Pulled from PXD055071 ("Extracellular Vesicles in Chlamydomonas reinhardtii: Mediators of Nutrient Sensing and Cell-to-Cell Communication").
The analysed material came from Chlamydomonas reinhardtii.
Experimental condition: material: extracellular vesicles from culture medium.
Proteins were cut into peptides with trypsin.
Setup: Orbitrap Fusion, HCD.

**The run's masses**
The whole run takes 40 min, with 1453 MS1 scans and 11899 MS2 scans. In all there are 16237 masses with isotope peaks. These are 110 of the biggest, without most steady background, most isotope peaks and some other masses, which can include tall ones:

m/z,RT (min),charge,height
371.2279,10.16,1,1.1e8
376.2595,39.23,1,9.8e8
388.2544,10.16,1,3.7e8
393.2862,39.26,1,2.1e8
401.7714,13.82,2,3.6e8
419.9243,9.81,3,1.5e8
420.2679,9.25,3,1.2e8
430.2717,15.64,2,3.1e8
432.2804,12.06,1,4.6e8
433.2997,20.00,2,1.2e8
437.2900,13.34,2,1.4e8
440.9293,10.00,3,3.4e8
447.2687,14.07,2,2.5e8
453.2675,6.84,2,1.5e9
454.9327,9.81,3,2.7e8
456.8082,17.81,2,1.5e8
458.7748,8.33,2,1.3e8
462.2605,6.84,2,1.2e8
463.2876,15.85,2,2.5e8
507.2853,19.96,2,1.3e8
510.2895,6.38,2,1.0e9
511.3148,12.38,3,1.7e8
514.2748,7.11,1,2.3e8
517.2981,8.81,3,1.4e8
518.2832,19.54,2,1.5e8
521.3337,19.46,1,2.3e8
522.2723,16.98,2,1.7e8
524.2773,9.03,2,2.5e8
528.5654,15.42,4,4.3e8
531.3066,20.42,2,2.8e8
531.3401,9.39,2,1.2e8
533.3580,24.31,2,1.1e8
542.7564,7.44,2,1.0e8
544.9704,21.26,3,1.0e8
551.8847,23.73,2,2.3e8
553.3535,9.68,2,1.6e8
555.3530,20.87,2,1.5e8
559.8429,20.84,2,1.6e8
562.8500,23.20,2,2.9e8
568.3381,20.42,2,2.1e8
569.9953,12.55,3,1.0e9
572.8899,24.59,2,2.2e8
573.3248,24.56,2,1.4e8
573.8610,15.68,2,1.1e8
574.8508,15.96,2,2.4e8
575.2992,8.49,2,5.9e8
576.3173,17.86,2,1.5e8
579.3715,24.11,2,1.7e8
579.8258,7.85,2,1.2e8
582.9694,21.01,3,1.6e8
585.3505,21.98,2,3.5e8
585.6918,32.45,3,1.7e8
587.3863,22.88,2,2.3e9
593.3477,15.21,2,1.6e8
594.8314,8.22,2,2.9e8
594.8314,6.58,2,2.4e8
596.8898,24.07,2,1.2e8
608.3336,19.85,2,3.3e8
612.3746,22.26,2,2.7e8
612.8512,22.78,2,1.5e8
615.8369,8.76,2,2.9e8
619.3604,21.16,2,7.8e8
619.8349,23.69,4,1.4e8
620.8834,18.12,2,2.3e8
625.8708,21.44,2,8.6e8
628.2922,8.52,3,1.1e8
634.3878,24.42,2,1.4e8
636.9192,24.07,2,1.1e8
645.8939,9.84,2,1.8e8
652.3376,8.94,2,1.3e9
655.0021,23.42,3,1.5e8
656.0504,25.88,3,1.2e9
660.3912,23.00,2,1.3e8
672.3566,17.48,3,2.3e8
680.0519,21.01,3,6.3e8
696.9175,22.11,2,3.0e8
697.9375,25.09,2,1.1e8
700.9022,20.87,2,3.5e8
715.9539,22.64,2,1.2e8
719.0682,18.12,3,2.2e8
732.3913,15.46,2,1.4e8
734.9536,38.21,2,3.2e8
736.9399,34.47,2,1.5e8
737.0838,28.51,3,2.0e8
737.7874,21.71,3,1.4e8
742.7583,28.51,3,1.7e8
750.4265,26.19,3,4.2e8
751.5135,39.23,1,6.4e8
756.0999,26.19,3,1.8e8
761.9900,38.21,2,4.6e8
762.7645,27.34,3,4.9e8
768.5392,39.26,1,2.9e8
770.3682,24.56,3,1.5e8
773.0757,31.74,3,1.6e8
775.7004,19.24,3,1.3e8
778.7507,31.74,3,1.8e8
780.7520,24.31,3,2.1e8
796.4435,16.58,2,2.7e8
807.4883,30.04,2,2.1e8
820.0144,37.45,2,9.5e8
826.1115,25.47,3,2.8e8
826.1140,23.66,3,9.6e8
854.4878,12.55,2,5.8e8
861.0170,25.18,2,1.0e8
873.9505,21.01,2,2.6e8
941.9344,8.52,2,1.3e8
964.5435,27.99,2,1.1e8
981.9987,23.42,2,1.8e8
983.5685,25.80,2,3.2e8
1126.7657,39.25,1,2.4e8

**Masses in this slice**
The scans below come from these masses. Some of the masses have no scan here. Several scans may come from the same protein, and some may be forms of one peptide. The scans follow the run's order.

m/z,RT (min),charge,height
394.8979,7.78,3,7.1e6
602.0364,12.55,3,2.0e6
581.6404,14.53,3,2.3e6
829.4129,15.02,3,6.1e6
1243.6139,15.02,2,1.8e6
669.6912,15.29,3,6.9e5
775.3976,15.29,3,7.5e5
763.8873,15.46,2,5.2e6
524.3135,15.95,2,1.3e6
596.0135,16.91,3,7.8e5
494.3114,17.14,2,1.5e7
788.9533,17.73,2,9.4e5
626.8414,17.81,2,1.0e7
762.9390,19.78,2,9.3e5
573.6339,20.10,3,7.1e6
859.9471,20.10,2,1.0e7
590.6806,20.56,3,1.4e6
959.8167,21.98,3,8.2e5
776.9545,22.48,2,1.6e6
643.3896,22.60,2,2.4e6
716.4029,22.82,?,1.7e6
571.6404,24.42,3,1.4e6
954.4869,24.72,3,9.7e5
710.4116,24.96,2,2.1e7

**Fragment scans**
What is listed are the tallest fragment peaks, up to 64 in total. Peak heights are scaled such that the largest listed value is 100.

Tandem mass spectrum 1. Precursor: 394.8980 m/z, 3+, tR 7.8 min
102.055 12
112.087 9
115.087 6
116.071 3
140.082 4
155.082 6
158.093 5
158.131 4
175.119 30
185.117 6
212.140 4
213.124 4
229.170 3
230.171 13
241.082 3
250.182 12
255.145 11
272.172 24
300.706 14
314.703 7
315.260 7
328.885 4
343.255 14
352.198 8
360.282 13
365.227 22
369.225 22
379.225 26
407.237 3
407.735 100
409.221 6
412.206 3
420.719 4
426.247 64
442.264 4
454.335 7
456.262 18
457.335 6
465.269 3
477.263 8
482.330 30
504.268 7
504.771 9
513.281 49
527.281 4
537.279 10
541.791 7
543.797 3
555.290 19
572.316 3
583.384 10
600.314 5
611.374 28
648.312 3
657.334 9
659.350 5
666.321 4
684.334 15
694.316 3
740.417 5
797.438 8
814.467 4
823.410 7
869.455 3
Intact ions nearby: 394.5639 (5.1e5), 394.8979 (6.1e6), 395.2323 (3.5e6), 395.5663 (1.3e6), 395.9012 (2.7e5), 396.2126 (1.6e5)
Peptide: (+229.16)-LREEGPPR
Posterior probability: 99%
Interpreted peaks: imm E 102.06; imm R-NH3 112.09; int GP 155.08; y1-NH3 158.09; y1 175.12; y3 2+ 185.12; cleaved tag 230.17; b2 2+ 250.18; y2-NH3 255.15; y2 272.17; b3 2+ 314.70; a1 315.26; b1 343.26; y3-NH3 352.20; y3 369.23; b4 2+ 379.23; b5 2+ 407.74; y4-NH3 409.22; y7-NH3 2+ 412.21; y7 2+ 420.72; y4 426.25; b6 2+ 456.26; b2-NH3 482.33; y5-H2O 537.28; y5 555.29; b3-NH3 611.37; y6-H2O 666.32; y6 684.33; b4-NH3 740.42; b5-NH3 797.44; b5 814.47; y7-NH3 823.41

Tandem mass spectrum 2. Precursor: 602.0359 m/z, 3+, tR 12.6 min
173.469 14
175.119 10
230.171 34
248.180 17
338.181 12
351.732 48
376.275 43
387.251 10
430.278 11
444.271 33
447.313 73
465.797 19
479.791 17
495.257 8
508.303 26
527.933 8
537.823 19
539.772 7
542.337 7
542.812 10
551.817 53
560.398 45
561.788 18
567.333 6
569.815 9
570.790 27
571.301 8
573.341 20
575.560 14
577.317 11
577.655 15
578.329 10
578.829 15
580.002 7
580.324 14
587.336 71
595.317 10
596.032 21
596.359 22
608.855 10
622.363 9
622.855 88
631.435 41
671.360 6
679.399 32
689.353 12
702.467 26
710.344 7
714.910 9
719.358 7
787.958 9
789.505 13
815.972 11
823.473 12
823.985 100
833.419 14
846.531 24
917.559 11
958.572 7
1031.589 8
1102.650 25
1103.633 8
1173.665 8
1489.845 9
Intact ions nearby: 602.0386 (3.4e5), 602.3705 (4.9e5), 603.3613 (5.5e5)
Peptide: (+229.16)-K(+229.16)DANAGSAAIAK(+229.16)
Posterior probability: 99%
Interpreted peaks: cleaved tag 230.17; b2 2+ 351.73; y1 376.28; b3 2+ 387.25; b4 2+ 444.27; y2 447.31; b5 2+ 479.79; b6 2+ 508.30; b7-H2O 2+ 542.81; b7 2+ 551.82; y3 560.40; b8-H2O 2+ 578.33; b8-NH3 2+ 578.83; b8 2+ 587.34; prec-H2O 3+ 596.03; prec-NH3 3+ 596.36; b9 2+ 622.86; y4 631.44; b10 2+ 679.40; b11 2+ 714.91; y6 789.51; y7 846.53; y8 917.56; b5 958.57; y10 1102.65; b8 1173.67

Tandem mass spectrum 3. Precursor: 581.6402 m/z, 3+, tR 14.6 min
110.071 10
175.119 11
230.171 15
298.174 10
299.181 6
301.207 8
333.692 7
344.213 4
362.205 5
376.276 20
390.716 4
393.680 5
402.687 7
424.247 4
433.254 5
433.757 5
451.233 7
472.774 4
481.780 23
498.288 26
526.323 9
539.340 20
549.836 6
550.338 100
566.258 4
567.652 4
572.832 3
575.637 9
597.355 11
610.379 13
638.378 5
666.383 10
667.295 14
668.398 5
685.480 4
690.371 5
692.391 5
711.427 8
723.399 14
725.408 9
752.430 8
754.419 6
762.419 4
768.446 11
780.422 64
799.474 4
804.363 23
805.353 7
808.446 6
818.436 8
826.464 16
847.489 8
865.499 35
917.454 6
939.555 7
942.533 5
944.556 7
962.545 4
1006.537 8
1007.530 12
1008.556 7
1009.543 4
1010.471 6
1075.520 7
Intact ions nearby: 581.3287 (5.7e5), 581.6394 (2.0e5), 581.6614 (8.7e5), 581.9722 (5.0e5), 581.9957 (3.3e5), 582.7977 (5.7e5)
Peptide: (+229.16)-APQAAGTIHTDFER
Posterior probability: 99%
Interpreted peaks: imm H 110.07; y1 175.12; cleaved tag 230.17; b1 301.21; y6-H2O 2+ 393.68; y6 2+ 402.69; y3 451.23; b3 526.32; y4 566.26; prec-H2O 3+ 575.64; b4 597.36; y5 667.30; b5 668.40; b6 725.41; y6 804.36; b7-H2O 808.45; b7 826.46; y7 917.45; b8 939.56; y9 1075.52
Likely co-fragmented peptide: (+229.16)-GGPGPAGGPPGTAYK(+229.16) (3+), giving b2 344.21; y1 376.28; b4 498.29; y2 539.34; y3 610.38; b6 666.38; y4 711.43; b7 723.40; y5 768.45; b8 780.42; y6 865.50

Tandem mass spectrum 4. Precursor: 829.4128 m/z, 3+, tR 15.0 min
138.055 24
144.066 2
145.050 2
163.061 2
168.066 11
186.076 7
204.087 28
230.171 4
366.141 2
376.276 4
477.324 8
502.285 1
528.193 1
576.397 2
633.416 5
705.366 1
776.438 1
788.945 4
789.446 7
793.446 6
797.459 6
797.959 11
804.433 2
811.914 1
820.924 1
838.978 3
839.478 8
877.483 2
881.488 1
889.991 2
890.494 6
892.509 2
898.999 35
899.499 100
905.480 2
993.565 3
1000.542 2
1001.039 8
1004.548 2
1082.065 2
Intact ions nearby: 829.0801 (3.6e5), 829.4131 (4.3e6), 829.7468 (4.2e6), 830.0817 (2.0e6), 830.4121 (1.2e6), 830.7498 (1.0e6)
Peptide: (+229.16)-GTN(+892.32)VTVC(+57.02)GVTK(+229.16)
Posterior probability: 90%
Interpreted peaks: oxonium HexNAc fragment 138.06; oxonium HexNAc fragment 144.07; oxonium HexNAc-2H2O 168.07; oxonium HexNAc-H2O 186.08; oxonium HexNAc 204.09; cleaved tag 230.17; oxonium HexHexNAc 366.14; y1 376.28; y2 477.32; b3 502.29; oxonium Hex2HexNAc 528.19; y3 576.40; y4 633.42; y5 793.45; Y0 2+ 797.46; Y0 2+ 13C 797.96; y6 892.51; Y1 2+ 899.00; y7 993.57; Y2 2+ 1000.54

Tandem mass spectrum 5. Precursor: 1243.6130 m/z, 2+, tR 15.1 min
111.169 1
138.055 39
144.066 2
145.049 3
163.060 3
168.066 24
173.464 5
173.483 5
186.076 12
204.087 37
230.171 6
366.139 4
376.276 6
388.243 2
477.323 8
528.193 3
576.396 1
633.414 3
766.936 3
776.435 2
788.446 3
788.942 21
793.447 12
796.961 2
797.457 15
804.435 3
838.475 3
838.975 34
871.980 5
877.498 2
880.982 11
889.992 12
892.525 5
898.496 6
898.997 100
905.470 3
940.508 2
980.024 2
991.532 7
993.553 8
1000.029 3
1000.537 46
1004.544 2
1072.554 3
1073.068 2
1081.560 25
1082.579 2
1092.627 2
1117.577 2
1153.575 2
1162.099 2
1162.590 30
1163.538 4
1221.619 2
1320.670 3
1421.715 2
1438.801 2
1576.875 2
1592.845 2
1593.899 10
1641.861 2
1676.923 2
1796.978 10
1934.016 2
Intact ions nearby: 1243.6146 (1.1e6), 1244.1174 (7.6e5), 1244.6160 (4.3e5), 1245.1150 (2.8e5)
Peptide: (+229.16)-GTN(+892.32)VTVC(+57.02)GVTK(+229.16)
Posterior probability: 90%
Interpreted peaks: oxonium HexNAc fragment 138.06; oxonium HexNAc fragment 144.07; oxonium HexNAc-2H2O 168.07; oxonium HexNAc-H2O 186.08; oxonium HexNAc 204.09; cleaved tag 230.17; oxonium HexHexNAc 366.14; y1 376.28; b2 388.24; y2 477.32; oxonium Hex2HexNAc 528.19; y3 576.40; y4 633.41; y5 793.45; Y0 2+ 797.46; y6 892.53; Y1 2+ 899.00; y7 993.55; Y2 2+ 1000.54; Y3 2+ 1081.56; y8 1092.63; b9 1117.58; Y4 2+ 1162.59; Y0 1593.90; Y1 1796.98

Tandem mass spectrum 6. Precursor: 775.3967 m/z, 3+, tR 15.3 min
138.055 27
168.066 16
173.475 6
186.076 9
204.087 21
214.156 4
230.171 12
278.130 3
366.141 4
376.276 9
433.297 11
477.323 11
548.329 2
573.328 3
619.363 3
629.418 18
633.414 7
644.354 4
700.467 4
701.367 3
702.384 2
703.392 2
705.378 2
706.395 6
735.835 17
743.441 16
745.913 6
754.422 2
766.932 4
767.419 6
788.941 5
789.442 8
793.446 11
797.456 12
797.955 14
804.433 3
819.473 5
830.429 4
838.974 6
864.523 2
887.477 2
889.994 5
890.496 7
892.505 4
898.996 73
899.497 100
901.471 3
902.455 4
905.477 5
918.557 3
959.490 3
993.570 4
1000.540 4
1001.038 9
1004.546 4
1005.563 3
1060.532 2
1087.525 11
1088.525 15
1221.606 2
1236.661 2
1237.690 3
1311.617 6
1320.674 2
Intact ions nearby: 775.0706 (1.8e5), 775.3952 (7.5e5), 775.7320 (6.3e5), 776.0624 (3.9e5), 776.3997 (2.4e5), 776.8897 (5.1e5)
Peptide: (+229.16)-GTN(+730.26)VTVC(+57.02)GVTK(+229.16)
Posterior probability: 90%
Interpreted peaks: oxonium HexNAc fragment 138.06; oxonium HexNAc-2H2O 168.07; oxonium HexNAc-H2O 186.08; oxonium HexNAc 204.09; cleaved tag 230.17; oxonium HexHexNAc 366.14; y1 376.28; y2 477.32; y4 633.41; y5 793.45; Y0 2+ 797.46; Y0 2+ 13C 797.96; y6 892.51; Y1 2+ 899.00; Y1 2+ 13C 899.50; y7 993.57; Y2 2+ 1000.54; Y2 2+ 13C 1001.04

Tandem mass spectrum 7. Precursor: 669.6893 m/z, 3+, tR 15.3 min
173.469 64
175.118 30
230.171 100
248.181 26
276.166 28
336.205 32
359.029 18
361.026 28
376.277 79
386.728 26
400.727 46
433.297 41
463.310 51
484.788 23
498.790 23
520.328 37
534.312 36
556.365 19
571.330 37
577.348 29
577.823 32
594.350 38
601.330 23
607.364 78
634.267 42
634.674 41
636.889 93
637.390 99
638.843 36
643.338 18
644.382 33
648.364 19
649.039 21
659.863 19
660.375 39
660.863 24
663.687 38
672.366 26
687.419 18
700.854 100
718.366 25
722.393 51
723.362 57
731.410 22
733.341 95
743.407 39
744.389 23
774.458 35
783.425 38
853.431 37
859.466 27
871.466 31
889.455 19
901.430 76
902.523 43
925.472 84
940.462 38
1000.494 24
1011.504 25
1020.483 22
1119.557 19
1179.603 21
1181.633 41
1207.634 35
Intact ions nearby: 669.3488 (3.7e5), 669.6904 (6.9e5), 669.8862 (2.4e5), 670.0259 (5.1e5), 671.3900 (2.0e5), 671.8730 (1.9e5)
Peptide: (+229.16)-IGRDEPVASMDSSGK(+229.16)
Posterior probability: 99%
Interpreted peaks: cleaved tag 230.17; b4 2+ 336.21; y1 376.28; b5 2+ 400.73; y2 433.30; b7 2+ 498.79; y3 520.33; b8 2+ 534.31; b9 2+ 577.82; y4 607.36; b10 2+ 643.34; prec-H2O 3+ 663.69; b11 2+ 700.85; y5 722.39; b5-NH3 783.43; y6 853.43; y7 940.46; y8 1011.50; y10 1207.63

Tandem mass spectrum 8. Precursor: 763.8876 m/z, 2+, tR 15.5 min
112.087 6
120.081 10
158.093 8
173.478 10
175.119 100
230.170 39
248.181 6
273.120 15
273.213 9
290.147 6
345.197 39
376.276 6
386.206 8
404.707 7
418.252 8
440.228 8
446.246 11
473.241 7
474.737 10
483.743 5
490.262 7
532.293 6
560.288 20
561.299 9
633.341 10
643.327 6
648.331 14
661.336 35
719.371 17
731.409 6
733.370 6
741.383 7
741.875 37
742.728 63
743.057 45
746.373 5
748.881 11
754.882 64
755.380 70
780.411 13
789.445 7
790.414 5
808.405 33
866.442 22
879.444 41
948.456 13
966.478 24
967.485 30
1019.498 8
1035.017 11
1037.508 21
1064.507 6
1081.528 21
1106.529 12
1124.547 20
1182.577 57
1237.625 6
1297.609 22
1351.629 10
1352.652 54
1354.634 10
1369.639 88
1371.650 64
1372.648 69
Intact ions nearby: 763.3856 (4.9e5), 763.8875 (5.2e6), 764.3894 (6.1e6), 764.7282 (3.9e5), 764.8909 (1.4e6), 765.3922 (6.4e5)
Peptide: (+229.16)-DTNTFASASLDR
Posterior probability: 99%
Interpreted peaks: imm R-NH3 112.09; imm F 120.08; y1-NH3 158.09; y1 175.12; cleaved tag 230.17; y2-NH3 273.12; y2 290.15; b1 345.20; y3-NH3 386.21; a2 418.25; b2 446.25; y4-NH3 473.24; y4 490.26; a3 532.29; b3 560.29; y5 561.30; a4 633.34; b4-H2O 643.33; y6 648.33; b4 661.34; y7 719.37; prec-H2O 2+ 754.88; prec-NH3 2+ 755.38; a5 780.41; b5 808.41; y8 866.44; b6 879.44; b7-H2O 948.46; b7 966.48; y9 967.49; b8-H2O 1019.50; b8 1037.51; y10-NH3 1064.51; y10 1081.53; b9-H2O 1106.53; b9 1124.55; y11 1182.58; b10 1237.63; b11 1352.65

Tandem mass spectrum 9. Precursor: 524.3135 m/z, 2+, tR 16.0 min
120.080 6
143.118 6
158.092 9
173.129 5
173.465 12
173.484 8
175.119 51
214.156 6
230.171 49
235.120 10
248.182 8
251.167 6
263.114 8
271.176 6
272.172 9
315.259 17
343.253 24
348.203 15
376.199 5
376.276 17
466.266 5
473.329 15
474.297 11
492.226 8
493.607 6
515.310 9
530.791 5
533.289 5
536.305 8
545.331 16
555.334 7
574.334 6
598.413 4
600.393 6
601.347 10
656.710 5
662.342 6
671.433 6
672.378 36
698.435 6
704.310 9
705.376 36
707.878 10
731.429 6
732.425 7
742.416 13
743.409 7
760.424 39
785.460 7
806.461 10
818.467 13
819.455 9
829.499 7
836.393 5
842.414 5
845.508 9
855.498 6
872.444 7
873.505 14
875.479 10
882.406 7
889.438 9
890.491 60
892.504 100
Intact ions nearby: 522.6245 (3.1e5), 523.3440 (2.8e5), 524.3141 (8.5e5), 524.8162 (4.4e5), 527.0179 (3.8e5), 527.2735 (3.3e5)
Peptide: (+229.16)-IMAQSLR
Posterior probability: 90%
Interpreted peaks: y1-NH3 158.09; y1 175.12; cleaved tag 230.17; y2-NH3 271.18; a1 315.26; b1 343.25; b2 474.30; prec-H2O 2+ 515.31; b3 545.33; y5 574.33; y6 705.38; a5 732.43; b5-H2O 742.42; b5-NH3 743.41; b5 760.42; a6 845.51; b6-H2O 855.50; b6 873.51

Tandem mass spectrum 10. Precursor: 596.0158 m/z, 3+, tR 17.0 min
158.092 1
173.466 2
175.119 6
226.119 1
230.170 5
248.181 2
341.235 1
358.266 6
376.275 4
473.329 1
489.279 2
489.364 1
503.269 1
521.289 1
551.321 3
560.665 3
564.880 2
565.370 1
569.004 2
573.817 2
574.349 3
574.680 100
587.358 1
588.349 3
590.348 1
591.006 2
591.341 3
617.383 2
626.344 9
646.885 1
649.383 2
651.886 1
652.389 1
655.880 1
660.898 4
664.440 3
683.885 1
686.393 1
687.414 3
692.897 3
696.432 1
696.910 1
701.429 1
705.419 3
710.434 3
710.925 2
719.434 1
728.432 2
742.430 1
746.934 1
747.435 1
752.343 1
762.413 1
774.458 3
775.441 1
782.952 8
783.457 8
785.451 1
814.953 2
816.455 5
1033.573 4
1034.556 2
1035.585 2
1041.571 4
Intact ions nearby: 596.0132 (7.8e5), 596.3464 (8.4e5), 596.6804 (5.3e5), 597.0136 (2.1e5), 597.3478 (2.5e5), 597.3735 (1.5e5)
Peptide: (+229.16)-M(+15.99)VLRPQEVVSVQR
Posterior probability: 90%
Interpreted peaks: y1-NH3 158.09; y1 175.12; cleaved tag 230.17; y4 489.28; y9 2+ 521.29; prec-CH4SO 3+ 574.68; y5 588.35; b9 2+ 649.38; y11 2+ 655.88; b10-H2O 2+ 683.89; y6 687.41; b10 2+ 692.90; y12-NH3 2+ 696.91; y12 2+ 705.42; b4-NH3 728.43; b11 2+ 742.43; y7 816.46; y9 1041.57

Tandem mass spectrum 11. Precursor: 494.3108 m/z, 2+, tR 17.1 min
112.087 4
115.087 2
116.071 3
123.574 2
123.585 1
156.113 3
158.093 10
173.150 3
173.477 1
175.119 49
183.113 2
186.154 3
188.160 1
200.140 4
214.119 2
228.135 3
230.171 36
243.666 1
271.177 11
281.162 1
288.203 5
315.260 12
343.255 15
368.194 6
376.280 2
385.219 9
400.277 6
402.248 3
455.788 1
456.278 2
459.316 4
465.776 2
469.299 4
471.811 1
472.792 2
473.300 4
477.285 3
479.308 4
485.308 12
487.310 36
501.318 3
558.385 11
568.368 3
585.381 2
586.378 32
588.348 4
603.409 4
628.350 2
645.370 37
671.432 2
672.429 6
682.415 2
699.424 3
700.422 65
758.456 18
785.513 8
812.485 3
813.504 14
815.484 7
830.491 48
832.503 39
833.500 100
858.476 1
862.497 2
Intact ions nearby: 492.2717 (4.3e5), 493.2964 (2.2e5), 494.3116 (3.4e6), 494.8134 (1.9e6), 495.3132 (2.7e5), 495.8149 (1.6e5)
Peptide: (+229.16)-LGSVNLR
Posterior probability: 99%
Interpreted peaks: imm R-NH3 112.09; y1-NH3 158.09; y1 175.12; int NL-CO 200.14; int VN 214.12; int NL 228.14; cleaved tag 230.17; y2-NH3 271.18; y2 288.20; a1 315.26; b1 343.26; y3-NH3 385.22; b2 400.28; y3 402.25; a3 459.32; b3-H2O 469.30; prec-H2O 2+ 485.31; b3 487.31; y4 501.32; a4 558.39; b4-H2O 568.37; b4 586.38; y5 588.35; y6-NH3 628.35; y6 645.37; a5 672.43; b5-H2O 682.42; b5 700.42; a6 785.51; b6 813.50

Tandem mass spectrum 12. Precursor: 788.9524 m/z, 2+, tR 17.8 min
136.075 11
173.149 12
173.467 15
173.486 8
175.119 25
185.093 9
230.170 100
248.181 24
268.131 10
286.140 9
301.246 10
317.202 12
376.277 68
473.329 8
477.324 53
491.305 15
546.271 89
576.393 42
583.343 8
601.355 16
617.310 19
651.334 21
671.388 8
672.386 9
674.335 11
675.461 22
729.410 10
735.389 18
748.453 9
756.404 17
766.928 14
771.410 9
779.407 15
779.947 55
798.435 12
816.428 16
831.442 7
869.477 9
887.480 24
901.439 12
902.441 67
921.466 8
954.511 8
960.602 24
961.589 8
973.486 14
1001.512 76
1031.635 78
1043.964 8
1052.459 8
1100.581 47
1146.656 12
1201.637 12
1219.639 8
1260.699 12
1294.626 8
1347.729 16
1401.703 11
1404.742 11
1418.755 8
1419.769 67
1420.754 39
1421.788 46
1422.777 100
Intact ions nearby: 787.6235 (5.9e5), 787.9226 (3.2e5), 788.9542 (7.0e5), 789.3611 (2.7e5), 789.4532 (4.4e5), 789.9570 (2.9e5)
Peptide: (+229.16)-SNDAGDLVVTK(+229.16)
Posterior probability: 99%
Interpreted peaks: cleaved tag 230.17; int GDL 286.14; b1 317.20; y1 376.28; y2 477.32; b3 546.27; y3 576.39; b4 617.31; b5 674.34; y4 675.46; prec-H2O 2+ 779.95; b7 902.44; y7 960.60; b8 1001.51; y8 1031.64; b9 1100.58; y9 1146.66; b10 1201.64; y10 1260.70

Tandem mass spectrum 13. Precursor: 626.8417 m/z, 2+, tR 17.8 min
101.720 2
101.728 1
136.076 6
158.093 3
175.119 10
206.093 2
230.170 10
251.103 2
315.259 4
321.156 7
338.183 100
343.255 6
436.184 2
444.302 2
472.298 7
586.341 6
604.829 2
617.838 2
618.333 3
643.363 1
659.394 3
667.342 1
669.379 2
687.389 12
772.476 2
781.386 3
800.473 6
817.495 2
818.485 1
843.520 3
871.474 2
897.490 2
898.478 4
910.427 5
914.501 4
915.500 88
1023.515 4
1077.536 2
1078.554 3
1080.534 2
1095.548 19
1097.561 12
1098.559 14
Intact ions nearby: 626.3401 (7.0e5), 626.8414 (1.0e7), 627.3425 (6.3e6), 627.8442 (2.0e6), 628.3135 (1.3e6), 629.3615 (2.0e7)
Peptide: (+229.16)-LENTLDYR
Posterior probability: 99%
Interpreted peaks: imm Y 136.08; y1-NH3 158.09; y1 175.12; cleaved tag 230.17; a1 315.26; y2-NH3 321.16; y2 338.18; b1 343.26; y3-NH3 436.18; a2 444.30; b2 472.30; b3 586.34; prec-H2O 2+ 617.84; prec-NH3 2+ 618.33; a4 659.39; y5 667.34; b4-H2O 669.38; b4 687.39; a5 772.48; y6 781.39; b5 800.47; b6-H2O 897.49; b6-NH3 898.48; y7 910.43; b6 915.50; b7 1078.55

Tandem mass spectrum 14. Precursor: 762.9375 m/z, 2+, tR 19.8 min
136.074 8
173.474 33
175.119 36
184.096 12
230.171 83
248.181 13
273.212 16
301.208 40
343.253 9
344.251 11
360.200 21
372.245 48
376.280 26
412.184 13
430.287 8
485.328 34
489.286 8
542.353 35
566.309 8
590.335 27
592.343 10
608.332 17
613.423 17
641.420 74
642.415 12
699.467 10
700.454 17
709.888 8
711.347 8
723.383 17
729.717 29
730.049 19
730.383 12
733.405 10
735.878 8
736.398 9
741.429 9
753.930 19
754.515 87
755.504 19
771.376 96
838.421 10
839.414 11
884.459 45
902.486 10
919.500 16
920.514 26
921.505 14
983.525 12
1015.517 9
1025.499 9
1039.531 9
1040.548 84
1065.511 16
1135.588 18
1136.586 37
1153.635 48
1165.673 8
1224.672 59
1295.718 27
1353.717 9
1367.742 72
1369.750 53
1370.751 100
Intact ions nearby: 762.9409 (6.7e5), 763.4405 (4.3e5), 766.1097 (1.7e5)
Peptide: (+229.16)-AALGVLPGQEAGGR
Posterior probability: 99%
Interpreted peaks: y1 175.12; cleaved tag 230.17; a1 273.21; b1 301.21; a2 344.25; y4 360.20; b2 372.25; int PGQE 412.18; b3 485.33; b4 542.35; a5 613.42; b5 641.42; prec-H2O 2+ 753.93; y8 771.38; y9 884.46; y10 983.53; y11 1040.55; y12 1153.64; b10 1165.67; y13 1224.67

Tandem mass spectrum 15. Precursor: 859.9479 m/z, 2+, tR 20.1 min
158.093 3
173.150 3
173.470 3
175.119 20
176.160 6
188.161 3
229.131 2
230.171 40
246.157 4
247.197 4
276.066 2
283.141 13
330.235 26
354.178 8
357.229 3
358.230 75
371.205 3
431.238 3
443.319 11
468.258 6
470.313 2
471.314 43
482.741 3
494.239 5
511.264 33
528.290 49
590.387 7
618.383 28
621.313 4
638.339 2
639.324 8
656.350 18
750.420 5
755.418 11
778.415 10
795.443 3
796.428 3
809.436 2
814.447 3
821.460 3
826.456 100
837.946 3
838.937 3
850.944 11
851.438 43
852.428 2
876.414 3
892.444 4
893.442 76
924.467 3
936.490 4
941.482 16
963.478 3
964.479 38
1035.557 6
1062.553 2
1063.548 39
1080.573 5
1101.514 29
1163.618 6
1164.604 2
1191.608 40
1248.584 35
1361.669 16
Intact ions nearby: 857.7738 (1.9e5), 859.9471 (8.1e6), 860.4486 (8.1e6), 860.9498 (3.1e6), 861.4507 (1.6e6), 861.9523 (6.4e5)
Peptide: (+229.16)-QLFC(+57.02)DAVQPGQAR
Posterior probability: 99%
Interpreted peaks: y1-NH3 158.09; y1 175.12; y2-NH3 229.13; cleaved tag 230.17; y2 246.16; int C(+57.02)D 276.07; int QPG 283.14; a1 330.24; int PGQA 354.18; b1 358.23; y4 431.24; a2 443.32; b2 471.31; y5-NH3 511.26; y5 528.29; a3 590.39; b3 618.38; y6-NH3 639.32; y6 656.35; a4 750.42; y7 755.42; b4 778.42; y8-NH3 809.44; y8 826.46; prec-H2O 2+ 850.94; prec-NH3 2+ 851.44; b5-NH3 876.41; b5 893.44; a6 936.49; y9 941.48; b6 964.48; a7 1035.56; b7 1063.55; y10 1101.51; a8 1163.62; b8 1191.61; y11 1248.58; y12 1361.67

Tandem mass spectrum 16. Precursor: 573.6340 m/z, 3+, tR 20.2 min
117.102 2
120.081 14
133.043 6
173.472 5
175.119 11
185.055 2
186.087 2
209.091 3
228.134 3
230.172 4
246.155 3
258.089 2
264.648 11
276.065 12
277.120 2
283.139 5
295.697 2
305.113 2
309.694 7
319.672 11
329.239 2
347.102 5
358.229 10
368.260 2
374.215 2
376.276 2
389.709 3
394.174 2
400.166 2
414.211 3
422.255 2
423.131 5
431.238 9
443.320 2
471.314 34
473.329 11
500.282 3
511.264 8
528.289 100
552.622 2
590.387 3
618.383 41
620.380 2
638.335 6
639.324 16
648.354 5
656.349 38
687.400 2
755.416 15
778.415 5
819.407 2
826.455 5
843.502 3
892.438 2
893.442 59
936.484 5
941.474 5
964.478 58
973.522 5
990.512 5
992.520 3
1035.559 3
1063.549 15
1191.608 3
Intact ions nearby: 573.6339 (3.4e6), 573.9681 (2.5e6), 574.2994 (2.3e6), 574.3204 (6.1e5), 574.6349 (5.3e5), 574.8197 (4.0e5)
Same neutral mass as scan 15, at another charge and at about the same time. Shared peaks include that scan's y1, y2, y4, y5, y6, y7, y8 and y9.
Peptide: (+229.16)-QLFC(+57.02)DAVQPGQAR
Posterior probability: 99%
Interpreted peaks: imm F 120.08; imm C(cam) 133.04; y1 175.12; int GQ 186.09; int VQ 228.13; cleaved tag 230.17; y2 246.16; y5 2+ 264.65; int C(+57.02)D 276.07; int QPG 283.14; int C(+57.02)DA 347.10; b1 358.23; y3 374.22; y4-NH3 414.21; int FC(+57.02)D 423.13; y4 431.24; a2 443.32; b2 471.31; y5-NH3 511.26; y5 528.29; a3 590.39; b3 618.38; y6-NH3 639.32; y6 656.35; y7 755.42; b4 778.42; y8 826.46; b5 893.44; a6 936.48; y9 941.47; b6 964.48; b7 1063.55; b8 1191.61

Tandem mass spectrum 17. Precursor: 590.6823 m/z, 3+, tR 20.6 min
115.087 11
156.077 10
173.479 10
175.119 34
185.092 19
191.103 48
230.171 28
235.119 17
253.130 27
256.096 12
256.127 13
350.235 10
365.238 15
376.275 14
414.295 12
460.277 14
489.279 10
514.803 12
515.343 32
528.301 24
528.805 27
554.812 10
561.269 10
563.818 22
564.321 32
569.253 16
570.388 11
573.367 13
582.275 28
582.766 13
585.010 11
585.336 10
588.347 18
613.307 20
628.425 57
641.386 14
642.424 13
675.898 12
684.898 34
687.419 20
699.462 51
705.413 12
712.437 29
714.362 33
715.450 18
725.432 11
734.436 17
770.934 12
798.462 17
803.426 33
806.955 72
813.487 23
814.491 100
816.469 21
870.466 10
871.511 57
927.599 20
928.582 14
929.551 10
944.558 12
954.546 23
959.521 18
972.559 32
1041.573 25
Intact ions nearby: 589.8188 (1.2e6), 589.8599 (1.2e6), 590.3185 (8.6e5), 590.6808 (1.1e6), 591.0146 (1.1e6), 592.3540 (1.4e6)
Compared with scan 10, the neutral mass is about 16.00 Da lighter. Shared peaks include scan 10's y1, y4, y5, y6, y7, y9 and y12 2+. Shifted by that mass, divided by the ion's charge: scan 10's b9 2+ to 641.39, b10 2+ to 684.90, b11 2+ to 734.44.
Peptide: (+229.16)-MVLRPQEVVSVQR
Posterior probability: 99%
Interpreted peaks: y1 175.12; cleaved tag 230.17; b4 2+ 365.24; b2 460.28; y4 489.28; b3 573.37; prec-NH3 3+ 585.01; y5 588.35; b9 2+ 641.39; b10-H2O 2+ 675.90; b10 2+ 684.90; y6 687.42; y12 2+ 705.41; b4-NH3 712.44; b11-H2O 2+ 725.43; b11 2+ 734.44; b12 2+ 798.46; y7 816.47; y9 1041.57

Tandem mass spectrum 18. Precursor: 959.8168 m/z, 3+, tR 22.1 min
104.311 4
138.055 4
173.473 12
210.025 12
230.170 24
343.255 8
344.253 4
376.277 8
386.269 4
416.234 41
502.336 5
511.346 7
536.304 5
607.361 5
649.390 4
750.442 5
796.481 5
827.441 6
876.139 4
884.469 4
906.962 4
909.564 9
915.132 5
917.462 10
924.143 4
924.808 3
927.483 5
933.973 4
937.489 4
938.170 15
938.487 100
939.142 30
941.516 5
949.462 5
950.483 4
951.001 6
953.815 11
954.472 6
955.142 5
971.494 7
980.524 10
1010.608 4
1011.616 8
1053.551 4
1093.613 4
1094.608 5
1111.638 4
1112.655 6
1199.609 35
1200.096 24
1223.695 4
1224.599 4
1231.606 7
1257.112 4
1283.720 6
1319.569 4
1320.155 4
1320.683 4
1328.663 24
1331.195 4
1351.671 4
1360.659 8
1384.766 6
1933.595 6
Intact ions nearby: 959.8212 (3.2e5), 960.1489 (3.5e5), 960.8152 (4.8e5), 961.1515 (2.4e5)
Peptide: (+229.16)-ADPM(+15.99)LYEAC(+57.02)K(+229.16)EDTETLC(+57.02)K(+229.16)
Posterior probability: 99%
Interpreted peaks: cleaved tag 230.17; y1 376.28; b2 416.23; y2 536.30; y3 649.39; y4 750.44; y11 2+ 906.96; prec-CH4SO 3+ 938.49; b12 2+ 949.46; prec-H2O 3+ 953.82; y12 2+ 971.49; y6 980.52; y16-CH4SO 2+ 1199.61; y8 1224.60; y16 2+ 1231.61

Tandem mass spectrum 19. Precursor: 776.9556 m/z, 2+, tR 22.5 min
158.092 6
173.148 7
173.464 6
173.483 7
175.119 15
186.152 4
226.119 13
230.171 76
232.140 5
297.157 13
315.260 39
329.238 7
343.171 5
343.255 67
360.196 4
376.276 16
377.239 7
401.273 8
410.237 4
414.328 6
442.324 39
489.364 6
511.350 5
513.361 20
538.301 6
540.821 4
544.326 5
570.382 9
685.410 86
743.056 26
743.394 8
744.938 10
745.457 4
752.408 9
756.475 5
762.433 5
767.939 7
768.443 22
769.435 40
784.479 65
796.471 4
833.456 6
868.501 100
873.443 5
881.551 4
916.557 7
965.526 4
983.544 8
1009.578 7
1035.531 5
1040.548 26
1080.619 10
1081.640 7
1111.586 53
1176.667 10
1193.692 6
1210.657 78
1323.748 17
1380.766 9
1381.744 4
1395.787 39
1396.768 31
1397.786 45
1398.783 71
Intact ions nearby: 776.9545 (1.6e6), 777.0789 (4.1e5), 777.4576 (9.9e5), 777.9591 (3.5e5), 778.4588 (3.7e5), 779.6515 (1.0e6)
Peptide: (+229.16)-IVAGDVPQALQGR
Posterior probability: 99%
Interpreted peaks: y1-NH3 158.09; y1 175.12; int PQ 226.12; cleaved tag 230.17; y2 232.14; int PQA 297.16; a1 315.26; y3-NH3 343.17; b1 343.26; y3 360.20; a2 414.33; b2 442.32; b3 513.36; int PQALQ 538.30; y5 544.33; b4 570.38; b5 685.41; y7-NH3 752.41; prec-NH3 2+ 768.44; y7 769.44; b6 784.48; y8 868.50; y9-H2O 965.53; b8 1009.58; y10 1040.55; b9 1080.62; y11 1111.59; y12 1210.66

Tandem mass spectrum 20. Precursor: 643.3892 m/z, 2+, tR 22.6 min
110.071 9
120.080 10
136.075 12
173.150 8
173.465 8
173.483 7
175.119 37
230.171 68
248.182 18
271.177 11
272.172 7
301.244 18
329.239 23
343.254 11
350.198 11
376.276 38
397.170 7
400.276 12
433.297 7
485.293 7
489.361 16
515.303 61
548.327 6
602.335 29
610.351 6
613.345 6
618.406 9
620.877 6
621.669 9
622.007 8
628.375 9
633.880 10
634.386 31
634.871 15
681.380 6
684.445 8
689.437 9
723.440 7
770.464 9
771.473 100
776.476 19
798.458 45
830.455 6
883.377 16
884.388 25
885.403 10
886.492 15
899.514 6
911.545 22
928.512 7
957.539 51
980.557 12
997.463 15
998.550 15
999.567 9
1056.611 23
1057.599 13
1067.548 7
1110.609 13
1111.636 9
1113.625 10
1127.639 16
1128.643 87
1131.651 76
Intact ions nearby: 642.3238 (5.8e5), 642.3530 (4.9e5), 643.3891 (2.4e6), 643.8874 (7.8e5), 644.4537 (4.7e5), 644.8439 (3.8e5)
Peptide: (+229.16)-VADSPVLSLR
Posterior probability: 99%
Interpreted peaks: y1 175.12; cleaved tag 230.17; y2-NH3 271.18; a1 301.24; b1 329.24; b2 400.28; b3 515.30; b4 602.34; prec-H2O 2+ 634.39; prec-NH3 2+ 634.87; b5-H2O 681.38; y6 684.45; a6 770.46; y7 771.47; b6 798.46; y8 886.49; b7 911.55; y9 957.54; b8-H2O 980.56

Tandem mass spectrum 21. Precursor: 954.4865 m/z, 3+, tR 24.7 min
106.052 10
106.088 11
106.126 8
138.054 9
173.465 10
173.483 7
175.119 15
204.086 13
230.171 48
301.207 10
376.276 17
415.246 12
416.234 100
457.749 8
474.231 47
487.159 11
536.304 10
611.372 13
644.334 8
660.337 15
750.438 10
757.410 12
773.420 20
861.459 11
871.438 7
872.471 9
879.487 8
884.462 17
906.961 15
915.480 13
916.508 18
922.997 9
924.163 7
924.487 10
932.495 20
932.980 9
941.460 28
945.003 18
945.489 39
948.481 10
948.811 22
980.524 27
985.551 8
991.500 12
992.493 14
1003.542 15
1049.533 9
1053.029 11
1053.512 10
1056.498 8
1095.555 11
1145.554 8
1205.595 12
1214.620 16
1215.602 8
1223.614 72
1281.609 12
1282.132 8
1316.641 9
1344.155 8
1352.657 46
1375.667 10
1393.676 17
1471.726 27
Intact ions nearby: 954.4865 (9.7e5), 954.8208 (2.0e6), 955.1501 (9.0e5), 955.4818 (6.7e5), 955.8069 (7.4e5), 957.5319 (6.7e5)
Relative to scan 18, this peptide measures about 15.99 Da lighter. Recurring here: scan 18's b2, y1, y2, y4, y6 and y11 2+. Shifted by that mass, divided by the ion's charge: scan 18's b12 2+ to 941.46, y16 2+ to 1223.61.
Peptide: (+229.16)-ADPMLYEAC(+57.02)K(+229.16)EDTETLC(+57.02)K(+229.16)
Posterior probability: 99%
Interpreted peaks: cleaved tag 230.17; b1 301.21; y1 376.28; b2 416.23; y2 536.30; b4 644.33; y4 750.44; b5 757.41; y5-H2O 861.46; y10 2+ 871.44; y5 879.49; y11 2+ 906.96; b12 2+ 941.46; prec-H2O 3+ 948.48; prec-NH3 3+ 948.81; y6 980.52; b7 1049.53; y13 2+ 1053.03; b14 2+ 1056.50; y7 1095.56; y16-H2O 2+ 1214.62; y16 2+ 1223.61
Likely co-fragmented peptide: (+229.16)-GQPVYSAASDSTPC(+57.02)GGDLVISVPSDR (3+), giving y1 175.12; y4 474.23; b4 611.37; y7 773.42; b8 1003.54; b10 1205.60; b12 1393.68; y14 1471.73

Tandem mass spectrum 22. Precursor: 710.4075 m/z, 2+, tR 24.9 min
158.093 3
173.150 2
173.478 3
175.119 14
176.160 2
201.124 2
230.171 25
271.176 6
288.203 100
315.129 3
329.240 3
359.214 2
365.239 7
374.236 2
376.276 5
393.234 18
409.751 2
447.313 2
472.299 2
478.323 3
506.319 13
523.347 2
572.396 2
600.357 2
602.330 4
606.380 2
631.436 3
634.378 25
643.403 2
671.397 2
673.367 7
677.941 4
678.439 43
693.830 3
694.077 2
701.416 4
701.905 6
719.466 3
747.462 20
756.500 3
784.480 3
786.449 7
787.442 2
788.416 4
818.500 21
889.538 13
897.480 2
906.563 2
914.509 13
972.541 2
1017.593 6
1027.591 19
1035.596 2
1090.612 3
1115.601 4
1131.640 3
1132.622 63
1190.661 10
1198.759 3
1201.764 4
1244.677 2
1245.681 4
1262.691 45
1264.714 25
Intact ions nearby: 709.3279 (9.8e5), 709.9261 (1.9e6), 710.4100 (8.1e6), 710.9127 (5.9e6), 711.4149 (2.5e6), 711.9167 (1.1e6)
Peptide: (+229.16)-YLQLAAQDIR
Posterior probability: 90%
Interpreted peaks: y1-NH3 158.09; y1 175.12; cleaved tag 230.17; y2-NH3 271.18; y2 288.20; int AQD 315.13; a1 365.24; b1 393.23; a2 478.32; b2 506.32; y5 602.33; a3 606.38; b3 634.38; y6 673.37; prec-NH3 2+ 701.91; a4 719.47; b4 747.46; y7 786.45; b5 818.50; b6 889.54; y8-NH3 897.48; y8 914.51; b7 1017.59; y9 1027.59; b8-NH3 1115.60; b8 1132.62

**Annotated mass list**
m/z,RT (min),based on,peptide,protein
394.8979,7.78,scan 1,(+229.16)-LREEGPPR,UDP-3-O-acyl-N-acetylglucosamine deacetylase (A0A2K3CSZ9)
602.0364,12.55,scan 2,(+229.16)-K(+229.16)DANAGSAAIAK(+229.16),Golgi apparatus protein 1 (A0A2K3D2H8)
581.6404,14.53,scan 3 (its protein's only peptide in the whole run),(+229.16)-APQAAGTIHTDFER,Obg-like ATPase 1 (A8I495) (rests on one peptide)
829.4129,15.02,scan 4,(+229.16)-GTN(+892.32)VTVC(+57.02)GVTK(+229.16),Pherophorin domain-containing protein (A0A2K3CN56)
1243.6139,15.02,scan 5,(+229.16)-GTN(+892.32)VTVC(+57.02)GVTK(+229.16),Pherophorin domain-containing protein (A0A2K3CN56)
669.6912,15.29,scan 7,(+229.16)-IGRDEPVASMDSSGK(+229.16),Coatomer subunit beta' (A8JGS8)
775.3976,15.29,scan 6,(+229.16)-GTN(+730.26)VTVC(+57.02)GVTK(+229.16),Pherophorin domain-containing protein (A0A2K3CN56)
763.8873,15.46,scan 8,(+229.16)-DTNTFASASLDR,Coatomer subunit beta' (A8JGS8)
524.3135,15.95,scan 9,(+229.16)-IMAQSLR,Pherophorin domain-containing protein (A0A2K3CN56)
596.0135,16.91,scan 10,(+229.16)-M(+15.99)VLRPQEVVSVQR,UDP-3-O-acyl-N-acetylglucosamine deacetylase (A0A2K3CSZ9)
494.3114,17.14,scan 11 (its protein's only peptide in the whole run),(+229.16)-LGSVNLR,Pherophorin domain-containing protein (A8IA98) (rests on one peptide)
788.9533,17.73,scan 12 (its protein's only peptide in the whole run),(+229.16)-SNDAGDLVVTK(+229.16),Uncharacterized protein (A0A2K3D8R8) (rests on one peptide)
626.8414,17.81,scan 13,(+229.16)-LENTLDYR,Coatomer subunit beta' (A8JGS8)
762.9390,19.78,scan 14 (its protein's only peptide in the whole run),(+229.16)-AALGVLPGQEAGGR,Survival protein SurE-like phosphatase/nucleotidase domain-containing protein (A8IGE2) (rests on one peptide)
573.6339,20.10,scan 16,(+229.16)-QLFC(+57.02)DAVQPGQAR,Golgi apparatus protein 1 (A0A2K3D2H8)
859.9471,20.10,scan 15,(+229.16)-QLFC(+57.02)DAVQPGQAR,Golgi apparatus protein 1 (A0A2K3D2H8)
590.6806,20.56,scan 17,(+229.16)-MVLRPQEVVSVQR,UDP-3-O-acyl-N-acetylglucosamine deacetylase (A0A2K3CSZ9)
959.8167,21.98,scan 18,(+229.16)-ADPM(+15.99)LYEAC(+57.02)K(+229.16)EDTETLC(+57.02)K(+229.16),Golgi apparatus protein 1 (A0A2K3D2H8)
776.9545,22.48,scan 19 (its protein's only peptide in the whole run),(+229.16)-IVAGDVPQALQGR,Clp R domain-containing protein (A0A2K3E193) (rests on one peptide)
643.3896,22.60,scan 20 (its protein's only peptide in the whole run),(+229.16)-VADSPVLSLR,Uncharacterized protein (A0A2K3CQT5) (rests on one peptide)
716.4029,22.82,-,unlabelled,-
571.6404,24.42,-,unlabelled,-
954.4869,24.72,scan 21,(+229.16)-ADPMLYEAC(+57.02)K(+229.16)EDTETLC(+57.02)K(+229.16),Golgi apparatus protein 1 (A0A2K3D2H8)
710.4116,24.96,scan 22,(+229.16)-YLQLAAQDIR,Golgi apparatus protein 1 (A0A2K3D2H8)

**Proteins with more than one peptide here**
- Scans 1, 10 and 17: 2 peptides of UDP-3-O-acyl-N-acetylglucosamine deacetylase (CHLRE_16g653350v5, A0A2K3CSZ9). These scans cover residues 221-228 and 358-370 of its 609 residues.
- Scans 2, 15, 16, 18, 21 and 22: 4 peptides of Golgi apparatus protein 1 (CHLRE_12g512000v5, A0A2K3D2H8). These scans cover residues 69-80, 381-398, 552-561 and 816-828 of its 1094 residues.
- Scans 4, 5, 6 and 9: 2 peptides of Pherophorin domain-containing protein (CHLRE_24g755997v5, A0A2K3CN56). These scans cover residues 399-409 and 416-422 of its 648 residues.
- Scans 7, 8 and 13: 3 peptides of Coatomer subunit beta' (CHLRE_02g118500v5, A8JGS8). These scans cover residues 154-165, 263-270 and 299-313 of its 982 residues.